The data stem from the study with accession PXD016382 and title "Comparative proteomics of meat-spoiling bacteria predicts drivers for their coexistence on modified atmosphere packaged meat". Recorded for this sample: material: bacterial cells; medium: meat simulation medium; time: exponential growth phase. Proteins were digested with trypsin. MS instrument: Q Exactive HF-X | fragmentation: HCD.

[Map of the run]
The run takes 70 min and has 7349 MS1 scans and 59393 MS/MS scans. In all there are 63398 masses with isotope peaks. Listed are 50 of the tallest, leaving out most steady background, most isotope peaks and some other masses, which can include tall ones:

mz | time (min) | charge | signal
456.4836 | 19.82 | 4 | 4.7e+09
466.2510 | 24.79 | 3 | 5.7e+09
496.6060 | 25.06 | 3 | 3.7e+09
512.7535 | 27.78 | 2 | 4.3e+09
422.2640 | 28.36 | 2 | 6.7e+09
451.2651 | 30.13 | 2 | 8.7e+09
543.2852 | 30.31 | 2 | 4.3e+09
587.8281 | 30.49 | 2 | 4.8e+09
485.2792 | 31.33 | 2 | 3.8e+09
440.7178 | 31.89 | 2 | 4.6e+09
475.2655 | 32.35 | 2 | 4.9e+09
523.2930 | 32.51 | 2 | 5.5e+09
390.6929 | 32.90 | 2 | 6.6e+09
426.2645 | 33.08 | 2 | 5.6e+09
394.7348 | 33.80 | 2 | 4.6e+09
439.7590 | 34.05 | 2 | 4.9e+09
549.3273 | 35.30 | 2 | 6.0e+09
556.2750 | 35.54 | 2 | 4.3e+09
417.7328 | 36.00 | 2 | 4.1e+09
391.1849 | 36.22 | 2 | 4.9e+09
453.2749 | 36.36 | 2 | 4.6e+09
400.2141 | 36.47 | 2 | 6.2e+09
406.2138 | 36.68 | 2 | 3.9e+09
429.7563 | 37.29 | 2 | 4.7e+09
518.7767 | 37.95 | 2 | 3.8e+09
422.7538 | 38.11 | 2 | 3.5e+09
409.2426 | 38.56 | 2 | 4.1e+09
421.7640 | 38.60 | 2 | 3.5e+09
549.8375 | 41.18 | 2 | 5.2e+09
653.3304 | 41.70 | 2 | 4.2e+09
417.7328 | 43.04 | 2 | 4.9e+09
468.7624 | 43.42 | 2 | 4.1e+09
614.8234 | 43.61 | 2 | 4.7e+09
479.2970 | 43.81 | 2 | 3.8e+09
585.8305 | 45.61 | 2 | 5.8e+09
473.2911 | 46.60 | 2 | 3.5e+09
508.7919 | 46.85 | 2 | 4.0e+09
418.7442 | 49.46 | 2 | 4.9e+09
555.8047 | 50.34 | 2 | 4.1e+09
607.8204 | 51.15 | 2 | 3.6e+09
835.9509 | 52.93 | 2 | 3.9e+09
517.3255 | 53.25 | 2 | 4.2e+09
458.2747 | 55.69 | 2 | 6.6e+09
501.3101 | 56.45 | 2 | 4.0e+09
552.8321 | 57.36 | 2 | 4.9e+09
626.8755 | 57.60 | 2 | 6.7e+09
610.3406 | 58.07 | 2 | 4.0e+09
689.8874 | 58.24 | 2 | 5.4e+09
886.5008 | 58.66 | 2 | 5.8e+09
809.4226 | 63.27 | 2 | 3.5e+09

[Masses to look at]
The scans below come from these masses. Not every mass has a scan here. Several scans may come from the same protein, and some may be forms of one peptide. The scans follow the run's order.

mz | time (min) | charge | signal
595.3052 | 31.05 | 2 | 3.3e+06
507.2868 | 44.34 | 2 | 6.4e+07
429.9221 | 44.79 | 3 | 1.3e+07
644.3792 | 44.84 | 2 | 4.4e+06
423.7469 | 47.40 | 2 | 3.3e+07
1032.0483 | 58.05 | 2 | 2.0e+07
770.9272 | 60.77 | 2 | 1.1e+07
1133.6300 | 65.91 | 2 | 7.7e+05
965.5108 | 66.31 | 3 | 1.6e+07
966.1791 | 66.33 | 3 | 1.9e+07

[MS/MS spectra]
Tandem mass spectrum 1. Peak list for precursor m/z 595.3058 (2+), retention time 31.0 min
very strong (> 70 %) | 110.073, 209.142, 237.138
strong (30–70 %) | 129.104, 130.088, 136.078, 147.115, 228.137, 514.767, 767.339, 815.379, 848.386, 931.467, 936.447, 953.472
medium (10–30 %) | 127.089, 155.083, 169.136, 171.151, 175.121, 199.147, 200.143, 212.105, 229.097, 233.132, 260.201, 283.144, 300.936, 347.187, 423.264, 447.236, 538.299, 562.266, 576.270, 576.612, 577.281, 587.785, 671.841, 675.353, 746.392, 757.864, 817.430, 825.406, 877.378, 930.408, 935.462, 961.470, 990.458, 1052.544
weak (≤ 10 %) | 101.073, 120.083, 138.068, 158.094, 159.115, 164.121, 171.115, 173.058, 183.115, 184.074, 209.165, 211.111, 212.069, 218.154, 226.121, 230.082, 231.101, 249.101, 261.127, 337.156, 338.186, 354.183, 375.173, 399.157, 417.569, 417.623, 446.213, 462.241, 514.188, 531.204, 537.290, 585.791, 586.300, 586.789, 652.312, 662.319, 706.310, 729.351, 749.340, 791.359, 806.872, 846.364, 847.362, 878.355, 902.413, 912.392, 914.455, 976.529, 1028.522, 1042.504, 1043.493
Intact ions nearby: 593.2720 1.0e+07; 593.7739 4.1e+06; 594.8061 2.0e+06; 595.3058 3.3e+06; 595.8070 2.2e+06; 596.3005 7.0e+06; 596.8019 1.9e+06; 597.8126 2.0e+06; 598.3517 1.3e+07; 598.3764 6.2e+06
Candidate: HVQTADDYIK
Probability: 0.99
Protein: Aspartate aminotransferase (AspB-4) (C122C_1124, A0ABP2B298)
Peaks accounted for:
  101.07 imm. Q
  110.07 imm. H
  129.10 y1-H2O
  130.09 y1-NH3
  136.08 imm. Y
  147.12 y1
  200.14 int. VQ-CO
  209.14 a2
  228.14 int. VQ
  237.14 b2
  260.20 y2
  347.19 b3-H2O
  375.17 b7-H2O^2+
  423.26 y3
  537.29 b5
  538.30 y4
  586.30 precursor-H2O^2+
  586.79 precursor-NH3^2+
  652.31 b6
  749.34 b7-H2O
  767.34 b7
  825.41 y7
  902.41 a8
  912.39 b8-H2O
  930.41 b8
  935.46 y8-H2O
  936.45 y8-NH3
  953.47 y8
  1043.49 b9
  1052.54 y9
Probable co-eluting peptide: YPNAAIDSQGR (2+, m/z 596.30): y1 175.12, b2 261.13, y4 447.24, y5 562.27, y6 675.35, y7 746.39, y8 817.43, y9 931.47, y10 1028.52

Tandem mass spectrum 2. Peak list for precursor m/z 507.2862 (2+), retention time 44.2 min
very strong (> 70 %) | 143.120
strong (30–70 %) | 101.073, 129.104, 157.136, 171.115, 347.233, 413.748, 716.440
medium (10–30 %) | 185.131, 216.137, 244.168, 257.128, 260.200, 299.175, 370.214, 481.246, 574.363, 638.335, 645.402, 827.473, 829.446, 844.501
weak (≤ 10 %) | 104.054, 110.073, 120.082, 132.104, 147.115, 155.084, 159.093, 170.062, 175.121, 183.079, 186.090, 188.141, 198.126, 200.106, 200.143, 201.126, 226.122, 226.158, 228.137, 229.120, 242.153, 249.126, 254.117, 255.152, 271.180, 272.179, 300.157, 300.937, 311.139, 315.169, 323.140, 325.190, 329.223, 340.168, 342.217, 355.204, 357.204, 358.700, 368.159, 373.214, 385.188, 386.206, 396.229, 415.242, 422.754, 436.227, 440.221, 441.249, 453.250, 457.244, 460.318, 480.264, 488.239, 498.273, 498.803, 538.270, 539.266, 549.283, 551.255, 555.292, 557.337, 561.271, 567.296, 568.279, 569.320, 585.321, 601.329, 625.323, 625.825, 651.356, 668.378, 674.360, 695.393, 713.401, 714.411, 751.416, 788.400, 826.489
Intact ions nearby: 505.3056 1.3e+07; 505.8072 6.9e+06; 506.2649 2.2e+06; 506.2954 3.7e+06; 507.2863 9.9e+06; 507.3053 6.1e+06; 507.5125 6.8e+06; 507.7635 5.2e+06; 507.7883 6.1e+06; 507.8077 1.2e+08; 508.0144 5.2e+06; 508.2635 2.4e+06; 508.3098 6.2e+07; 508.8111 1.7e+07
Candidate: ALDIIDEPK
Probability: 0.90
Protein: Citrate lyase acyl carrier protein (citD, A0A9Q3XT70)
Peaks accounted for:
  129.10 y1-H2O
  147.12 y1
  157.14 a2
  185.13 b2
  226.16 y2-H2O
  244.17 y2
  300.16 b3
  355.20 y3-H2O
  373.21 y3
  488.24 y4
  498.27 precursor-H2O^2+
  601.33 y5
  714.41 y6
  829.45 y7
Probable co-eluting peptide: GLQAANISKL (2+, m/z 507.81): y1 132.10, b2 171.12, y2 260.20, b3 299.18, y3 347.23, b4 370.21, b5 441.25, y4 460.32, b6 555.29, y5 574.36, y6 645.40, b7 668.38, y7 716.44, y8 844.50

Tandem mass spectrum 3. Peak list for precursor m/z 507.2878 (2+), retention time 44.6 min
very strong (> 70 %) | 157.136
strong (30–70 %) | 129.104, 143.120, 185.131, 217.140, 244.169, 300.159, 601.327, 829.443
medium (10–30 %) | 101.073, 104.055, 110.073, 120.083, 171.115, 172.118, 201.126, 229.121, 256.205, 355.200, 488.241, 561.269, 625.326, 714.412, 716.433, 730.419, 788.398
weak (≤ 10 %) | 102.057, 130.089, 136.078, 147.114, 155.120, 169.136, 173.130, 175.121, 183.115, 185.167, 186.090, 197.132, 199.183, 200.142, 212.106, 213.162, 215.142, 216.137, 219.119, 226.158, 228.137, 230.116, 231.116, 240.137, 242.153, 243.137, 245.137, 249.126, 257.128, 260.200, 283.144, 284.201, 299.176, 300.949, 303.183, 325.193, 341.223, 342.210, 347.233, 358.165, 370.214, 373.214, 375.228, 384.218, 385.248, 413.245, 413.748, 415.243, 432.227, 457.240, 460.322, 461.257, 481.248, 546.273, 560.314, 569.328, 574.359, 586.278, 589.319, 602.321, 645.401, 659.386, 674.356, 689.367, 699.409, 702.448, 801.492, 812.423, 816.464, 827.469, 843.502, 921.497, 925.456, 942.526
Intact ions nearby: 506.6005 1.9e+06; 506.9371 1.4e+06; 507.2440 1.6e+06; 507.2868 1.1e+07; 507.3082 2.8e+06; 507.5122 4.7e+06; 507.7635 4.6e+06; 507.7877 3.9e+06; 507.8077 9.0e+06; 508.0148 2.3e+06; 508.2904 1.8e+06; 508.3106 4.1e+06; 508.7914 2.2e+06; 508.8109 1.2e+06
Same precursor as scan 2 and at about the same time. Shared peaks include scan 2's b3, y1, y2, y3, y4, y5, y6 and y7.
Candidate: ALDIIDEPK
Probability: 0.99
Protein: Citrate lyase acyl carrier protein (citD, A0A9Q3XT70)
Peaks accounted for:
  102.06 imm. E
  129.10 y1-H2O
  130.09 y1-NH3
  147.11 y1
  157.14 a2
  185.13 b2
  226.16 y2-H2O
  244.17 y2
  300.16 b3
  355.20 y3-H2O
  358.17 int. IDE
  373.21 y3
  385.25 a4
  413.25 b4
  488.24 y4
  601.33 y5
  714.41 y6
  829.44 y7
  942.53 y8
Probable co-eluting peptide: MIEFEKPNIHNIEEGAR (4+, m/z 507.51): y1 175.12, b2 245.14, y3 303.18, y4 432.23, y5 561.27, y6 674.36, y7 788.40, y8 925.46

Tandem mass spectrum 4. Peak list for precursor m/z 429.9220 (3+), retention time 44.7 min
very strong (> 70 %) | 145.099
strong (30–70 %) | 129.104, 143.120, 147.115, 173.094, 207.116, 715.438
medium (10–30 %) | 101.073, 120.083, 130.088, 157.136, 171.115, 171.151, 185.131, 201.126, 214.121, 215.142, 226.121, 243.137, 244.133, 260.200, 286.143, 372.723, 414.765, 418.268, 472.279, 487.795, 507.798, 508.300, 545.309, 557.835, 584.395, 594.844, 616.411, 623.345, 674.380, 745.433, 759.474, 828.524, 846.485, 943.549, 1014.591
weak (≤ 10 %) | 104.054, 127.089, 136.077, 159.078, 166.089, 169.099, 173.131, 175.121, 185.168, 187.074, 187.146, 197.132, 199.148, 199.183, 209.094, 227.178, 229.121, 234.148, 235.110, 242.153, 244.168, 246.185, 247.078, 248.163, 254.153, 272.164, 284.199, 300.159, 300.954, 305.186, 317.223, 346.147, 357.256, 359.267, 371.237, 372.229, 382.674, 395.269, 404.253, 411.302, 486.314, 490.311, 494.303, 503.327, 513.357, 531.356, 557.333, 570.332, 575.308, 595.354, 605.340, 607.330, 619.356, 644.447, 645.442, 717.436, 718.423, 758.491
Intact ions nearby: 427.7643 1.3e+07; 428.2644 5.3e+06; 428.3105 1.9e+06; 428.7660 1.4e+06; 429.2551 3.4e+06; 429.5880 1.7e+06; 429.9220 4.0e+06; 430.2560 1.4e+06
Candidate: VVDKGALDMVIK
Probability: 0.99
Protein: Citrate lyase acyl carrier protein (citD, A0A9Q3XT70)
Peaks accounted for:
  104.05 imm. M
  129.10 y1-H2O
  130.09 y1-NH3
  147.12 y1
  171.15 a2
  199.15 b2
  260.20 y2
  359.27 y3
  487.80 y9^2+
  490.31 y4
  545.31 y10^2+
  570.33 b6
  594.84 y11^2+
  605.34 y5
  718.42 y6
  846.49 y8

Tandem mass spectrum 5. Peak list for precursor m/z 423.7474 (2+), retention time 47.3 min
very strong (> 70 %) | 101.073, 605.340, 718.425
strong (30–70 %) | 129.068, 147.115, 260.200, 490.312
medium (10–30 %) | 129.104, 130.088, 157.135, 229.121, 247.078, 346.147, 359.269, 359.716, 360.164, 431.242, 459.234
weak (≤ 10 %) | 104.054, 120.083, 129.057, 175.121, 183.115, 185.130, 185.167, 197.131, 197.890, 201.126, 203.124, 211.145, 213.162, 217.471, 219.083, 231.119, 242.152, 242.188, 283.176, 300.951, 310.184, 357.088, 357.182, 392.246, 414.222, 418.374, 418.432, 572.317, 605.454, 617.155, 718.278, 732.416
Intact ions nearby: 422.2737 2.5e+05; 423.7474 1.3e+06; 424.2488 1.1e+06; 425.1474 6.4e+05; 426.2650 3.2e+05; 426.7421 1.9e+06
Against scan 4, the neutral mass is about 441.26 Da lighter. Recurring here: that scan's y1, y2, y3, y4, y5 and y6. Shifted by that mass: scan 4's b6 to 129.07 (b2 here).
Candidate: GALDMVIK
Probability: 0.99
Protein: Citrate lyase acyl carrier protein (citD, A0A9Q3XT70)
Peaks accounted for:
  101.07 a2
  104.05 imm. M
  129.07 b2
  129.10 y1-H2O
  130.09 y1-NH3
  147.12 y1
  157.14 int. AL-CO
  185.13 int. AL
  185.17 int. VI-CO
  201.13 int. LD-CO
  203.12 int. MV-CO
  213.16 int. VI
  219.08 int. DM-CO
  229.12 int. LD
  231.12 int. MV
  242.15 b3
  242.19 y2-H2O
  247.08 int. DM
  260.20 y2
  346.15 int. DMV
  357.18 b4
  359.27 y3
  359.72 y6^2+
  360.16 int. LDM
  459.23 int. LDMV
  490.31 y4
  605.34 y5
  718.43 y6

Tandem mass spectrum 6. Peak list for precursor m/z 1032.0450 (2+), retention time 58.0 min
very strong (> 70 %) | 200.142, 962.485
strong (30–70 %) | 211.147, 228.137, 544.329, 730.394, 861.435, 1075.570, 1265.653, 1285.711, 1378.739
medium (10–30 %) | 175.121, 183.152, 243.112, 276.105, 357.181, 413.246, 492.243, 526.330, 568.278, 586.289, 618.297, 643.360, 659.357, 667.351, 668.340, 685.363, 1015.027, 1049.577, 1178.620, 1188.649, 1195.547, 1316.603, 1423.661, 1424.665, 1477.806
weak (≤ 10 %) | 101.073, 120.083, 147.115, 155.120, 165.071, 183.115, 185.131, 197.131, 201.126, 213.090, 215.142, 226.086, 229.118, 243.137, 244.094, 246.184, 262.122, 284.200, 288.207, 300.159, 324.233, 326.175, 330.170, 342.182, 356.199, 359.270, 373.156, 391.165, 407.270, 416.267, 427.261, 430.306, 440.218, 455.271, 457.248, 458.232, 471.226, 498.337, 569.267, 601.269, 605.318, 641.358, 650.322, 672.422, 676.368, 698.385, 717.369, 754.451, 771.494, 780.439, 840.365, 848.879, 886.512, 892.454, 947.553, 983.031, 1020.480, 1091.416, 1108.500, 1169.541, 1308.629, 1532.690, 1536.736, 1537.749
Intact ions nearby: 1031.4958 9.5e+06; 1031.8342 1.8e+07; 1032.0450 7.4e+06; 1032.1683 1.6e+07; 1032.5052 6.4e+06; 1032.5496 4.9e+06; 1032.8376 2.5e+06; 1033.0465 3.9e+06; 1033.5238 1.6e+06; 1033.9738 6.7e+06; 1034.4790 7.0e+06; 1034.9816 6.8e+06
Candidate: ETINQVLSEYDVQNAIVK
Probability: 0.90
Protein: Citrate lyase acyl carrier protein (citD, A0A9Q3XT70)
Peaks accounted for:
  101.07 imm. Q
  147.12 y1
  213.09 b2-H2O
  246.18 y2
  284.20 int. AIV
  326.18 b3-H2O
  330.17 int. LSE
  342.18 int. NQV
  356.20 int. INQ
  359.27 y3
  430.31 y4
  440.22 b4-H2O
  455.27 int. INQV
  457.25 int. TINQ
  458.23 b4
  568.28 b5-H2O
  569.27 b5-NH3
  586.29 b5
  667.35 b6-H2O
  668.34 b6-NH3
  685.36 b6
  754.45 y7-NH3
  780.44 b7-H2O
  886.51 y8
  1049.58 y9
  1178.62 y10
  1265.65 y11
  1378.74 y12
  1477.81 y13

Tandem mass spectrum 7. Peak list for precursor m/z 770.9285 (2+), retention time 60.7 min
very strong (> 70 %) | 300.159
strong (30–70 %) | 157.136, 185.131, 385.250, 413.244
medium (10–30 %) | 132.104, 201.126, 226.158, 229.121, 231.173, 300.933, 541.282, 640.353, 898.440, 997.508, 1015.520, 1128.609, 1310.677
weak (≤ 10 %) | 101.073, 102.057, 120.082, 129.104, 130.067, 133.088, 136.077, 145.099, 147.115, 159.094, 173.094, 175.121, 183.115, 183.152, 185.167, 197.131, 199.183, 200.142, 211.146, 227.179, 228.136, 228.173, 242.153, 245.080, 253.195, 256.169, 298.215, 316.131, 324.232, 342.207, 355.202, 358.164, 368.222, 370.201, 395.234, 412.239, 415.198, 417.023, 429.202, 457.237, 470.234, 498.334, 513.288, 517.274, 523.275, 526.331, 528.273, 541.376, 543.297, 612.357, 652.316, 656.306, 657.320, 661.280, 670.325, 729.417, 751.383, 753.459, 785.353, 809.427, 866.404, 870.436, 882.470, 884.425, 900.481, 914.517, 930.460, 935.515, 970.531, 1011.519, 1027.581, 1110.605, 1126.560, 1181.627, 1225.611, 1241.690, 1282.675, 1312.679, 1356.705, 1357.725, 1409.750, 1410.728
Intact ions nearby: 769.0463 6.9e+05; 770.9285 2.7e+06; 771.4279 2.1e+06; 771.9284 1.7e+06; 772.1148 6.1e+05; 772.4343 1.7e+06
Relative to scan 3, this peptide measures about 527.28 Da heavier. The peaks in common include scan 3's b2, b3 and b4. Shifted by that mass: scan 3's y4 to 1015.52 (y8 here), y5 to 1128.61 (y9 here), y6 to 1241.69 (y10 here), y7 to 1356.71 (y11 here).
Candidate: ALDIIDEPKWEVL
Probability: 0.99
Protein: Citrate lyase acyl carrier protein (citD, A0A9Q3XT70)
Peaks accounted for:
  102.06 imm. E
  132.10 y1
  157.14 a2
  159.09 imm. W
  185.13 b2
  199.18 int. II-CO
  201.13 int. LD-CO
  226.16 int. PK
  227.18 int. II
  229.12 int. LD
  231.17 y2
  245.08 int. DE
  300.16 b3
  316.13 int. WE
  342.21 y3-H2O
  355.20 int. EPK
  358.16 int. IDE
  385.25 a4
  395.23 b4-H2O
  412.24 int. PKW
  413.24 b4
  457.24 int. DIID
  498.33 a5
  526.33 b5
  541.28 int. EPKW
  543.30 int. KWEV
  640.35 int. PKWEV
  997.51 y8-H2O
  1015.52 y8
  1110.61 y9-H2O
  1128.61 y9
  1181.63 b10
  1241.69 y10
  1282.68 a11
  1310.68 b11
  1356.71 y11
  1409.75 b12

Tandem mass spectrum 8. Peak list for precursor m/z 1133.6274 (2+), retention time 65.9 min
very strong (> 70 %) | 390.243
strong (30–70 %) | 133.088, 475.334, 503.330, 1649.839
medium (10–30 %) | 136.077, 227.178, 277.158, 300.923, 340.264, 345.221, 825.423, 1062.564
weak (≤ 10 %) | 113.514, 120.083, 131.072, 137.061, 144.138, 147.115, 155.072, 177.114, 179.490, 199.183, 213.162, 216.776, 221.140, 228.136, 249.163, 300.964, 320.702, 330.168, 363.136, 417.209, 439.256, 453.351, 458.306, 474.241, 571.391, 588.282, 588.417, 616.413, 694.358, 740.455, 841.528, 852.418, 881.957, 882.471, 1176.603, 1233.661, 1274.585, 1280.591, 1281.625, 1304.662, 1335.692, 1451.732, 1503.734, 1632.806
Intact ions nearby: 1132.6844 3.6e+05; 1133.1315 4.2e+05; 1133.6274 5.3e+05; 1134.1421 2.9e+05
Candidate: LLYLIPTFQNPIGTSMSLEK via the M+1 peak
Probability: 0.99
Protein: Aspartate aminotransferase (AspB-4) (C122C_1124, A0ABP2B298)
Peaks accounted for:
  120.08 imm. F
  136.08 imm. Y
  147.12 y1
  199.18 a2
  227.18 b2
  249.16 int. LY-CO
  277.16 int. LY
  330.17 int. SLE
  390.24 b3
  474.24 int. PTFQ
  475.33 a4
  503.33 b4
  588.28 int. PTFQN
  588.42 a5
  616.41 b5
  694.36 y6
  825.42 y15^2+
  852.42 y8
  881.96 y16^2+
  1062.56 y10
  1176.60 y11
  1304.66 y12
  1451.73 y13
  1632.81 y15-NH3
  1649.84 y15

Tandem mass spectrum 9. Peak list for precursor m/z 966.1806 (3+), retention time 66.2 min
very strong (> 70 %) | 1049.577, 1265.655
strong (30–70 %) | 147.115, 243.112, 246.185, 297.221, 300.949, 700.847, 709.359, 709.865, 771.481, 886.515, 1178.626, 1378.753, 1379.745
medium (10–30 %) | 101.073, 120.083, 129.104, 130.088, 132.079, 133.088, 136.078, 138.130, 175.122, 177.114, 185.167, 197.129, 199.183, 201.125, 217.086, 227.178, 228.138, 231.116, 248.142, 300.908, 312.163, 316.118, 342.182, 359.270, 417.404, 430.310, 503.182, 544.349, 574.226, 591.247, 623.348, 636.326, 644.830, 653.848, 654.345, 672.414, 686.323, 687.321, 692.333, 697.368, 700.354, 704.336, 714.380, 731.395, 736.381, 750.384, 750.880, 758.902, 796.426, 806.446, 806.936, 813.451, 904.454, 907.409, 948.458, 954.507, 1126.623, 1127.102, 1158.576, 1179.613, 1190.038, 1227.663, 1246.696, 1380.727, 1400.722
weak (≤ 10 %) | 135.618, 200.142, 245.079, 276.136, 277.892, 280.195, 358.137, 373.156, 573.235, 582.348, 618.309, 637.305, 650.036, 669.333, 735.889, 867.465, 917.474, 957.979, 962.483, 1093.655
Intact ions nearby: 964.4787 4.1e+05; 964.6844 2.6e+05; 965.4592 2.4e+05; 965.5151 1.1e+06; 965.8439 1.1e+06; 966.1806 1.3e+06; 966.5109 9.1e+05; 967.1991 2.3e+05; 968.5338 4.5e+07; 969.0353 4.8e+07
Candidate: QFDEAIKETINQVLSEYDVQNAIVK via the M+2 peak
Probability: 0.99
Protein: Citrate lyase acyl carrier protein (citD, A0A9Q3XT70)
Peaks accounted for:
  101.07 a1
  120.08 imm. F
  129.10 y1-H2O
  130.09 y1-NH3
  136.08 imm. Y
  147.12 y1
  246.19 y2
  248.14 a2
  276.14 b2
  316.12 int. DEA
  342.18 int. NQV
  359.27 y3
  373.16 b3-H2O
  430.31 y4
  503.18 b4-NH3
  544.35 y5
  573.24 b5-H2O
  574.23 b5-NH3
  591.25 b5
  636.33 b11-H2O^2+
  672.41 y6
  686.32 b6-H2O
  687.32 b6-H2O isotope
  700.35 b12-H2O^2+
  700.85 b12-NH3^2+
  704.34 b6
  709.36 b12^2+
  709.87 b12^2+ isotope
  750.38 b13-NH3^2+
  750.88 b13-NH3^2+ isotope
  758.90 b13^2+
  771.48 y7
  806.45 b14-H2O^2+
  806.94 b14-NH3^2+
  886.52 y8
  1049.58 y9
  1158.58 b10-NH3
  1178.63 y10
  1265.66 y11
  1378.75 y12
  1379.75 y12 isotope

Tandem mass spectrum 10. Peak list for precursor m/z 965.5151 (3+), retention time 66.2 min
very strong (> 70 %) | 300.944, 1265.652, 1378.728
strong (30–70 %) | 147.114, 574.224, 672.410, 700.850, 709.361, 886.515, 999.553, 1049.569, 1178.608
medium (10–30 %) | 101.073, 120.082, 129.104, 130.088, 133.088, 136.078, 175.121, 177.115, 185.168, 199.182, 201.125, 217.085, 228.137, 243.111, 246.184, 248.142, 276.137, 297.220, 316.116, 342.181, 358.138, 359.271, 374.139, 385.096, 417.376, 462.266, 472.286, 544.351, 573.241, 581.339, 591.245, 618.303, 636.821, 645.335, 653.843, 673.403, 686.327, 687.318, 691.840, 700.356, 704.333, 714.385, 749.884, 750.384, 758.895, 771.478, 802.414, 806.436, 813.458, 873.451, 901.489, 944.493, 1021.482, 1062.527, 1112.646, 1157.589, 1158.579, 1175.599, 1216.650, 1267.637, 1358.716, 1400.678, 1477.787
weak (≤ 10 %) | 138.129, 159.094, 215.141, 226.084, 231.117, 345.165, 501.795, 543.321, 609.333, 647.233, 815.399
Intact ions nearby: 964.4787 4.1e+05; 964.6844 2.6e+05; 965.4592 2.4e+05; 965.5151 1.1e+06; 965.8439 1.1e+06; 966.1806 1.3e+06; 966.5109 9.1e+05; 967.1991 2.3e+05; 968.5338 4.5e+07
Compared with scan 6, the neutral mass is about 831.45 Da heavier. The peaks in common include that scan's y2, y3, y8, y9, y10, y11, y12 and y13.
Candidate: QFDEAIKETINQVLSEYDVQNAIVK
Probability: 0.99
Protein: Citrate lyase acyl carrier protein (citD, A0A9Q3XT70)
Peaks accounted for:
  101.07 a1
  120.08 imm. F
  129.10 y1-H2O
  130.09 y1-NH3
  136.08 imm. Y
  147.11 y1
  201.13 int. LS
  215.14 int. TI
  217.09 int. SE
  228.14 int. IN
  243.11 int. NQ
  246.18 y2
  248.14 a2
  276.14 b2
  316.12 int. DEA
  342.18 int. NQV
  359.27 y3
  374.14 b3-NH3
  544.35 y5
  573.24 b5-H2O
  574.22 b5-NH3
  591.25 b5
  636.82 b11-NH3^2+
  645.34 b11^2+
  672.41 y6
  686.33 b6-H2O
  687.32 b6-NH3
  700.36 b12-H2O^2+
  700.85 b12-NH3^2+
  704.33 b6
  709.36 b12^2+
  749.88 b13-H2O^2+
  750.38 b13-NH3^2+
  758.90 b13^2+
  771.48 y7
  806.44 b14-H2O^2+
  815.40 b7-NH3
  886.52 y8
  1049.57 y9
  1062.53 b9
  1157.59 b10-H2O
  1158.58 b10-NH3
  1175.60 b10
  1178.61 y10
  1265.65 y11
  1378.73 y12
  1400.68 b12-NH3
  1477.79 y13

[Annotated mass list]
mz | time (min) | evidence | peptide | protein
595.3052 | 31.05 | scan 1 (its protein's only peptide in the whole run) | HVQTADDYIK | Aspartate aminotransferase (AspB-4) (A0ABP2B298) (rests on one peptide)
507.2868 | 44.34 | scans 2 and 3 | ALDIIDEPK | citD
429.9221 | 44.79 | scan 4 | VVDKGALDMVIK | citD
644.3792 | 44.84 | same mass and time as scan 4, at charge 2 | VVDKGALDMVIK | citD
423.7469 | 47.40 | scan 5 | GALDMVIK | citD
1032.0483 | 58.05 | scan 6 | ETINQVLSEYDVQNAIVK | citD
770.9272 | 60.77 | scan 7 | ALDIIDEPKWEVL | citD
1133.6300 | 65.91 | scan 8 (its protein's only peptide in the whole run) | LLYLIPTFQNPIGTSMSLEK via the M+1 peak | Aspartate aminotransferase (AspB-4) (A0ABP2B298) (rests on one peptide)
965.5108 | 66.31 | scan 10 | QFDEAIKETINQVLSEYDVQNAIVK | citD
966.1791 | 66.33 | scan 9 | QFDEAIKETINQVLSEYDVQNAIVK via the M+2 peak | citD

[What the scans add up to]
- Scans 1 and 8: 2 peptides of Aspartate aminotransferase (AspB-4) (C122C_1124, A0ABP2B298). These scans cover residues 26-35 and 175-194 of its 407 residues.
- Scans 2, 3, 4, 5, 6, 7, 9 and 10: 6 peptides of Citrate lyase acyl carrier protein (citD, A0A9Q3XT70). These scans cover residues 39-75 and 85-97 of its 97 residues.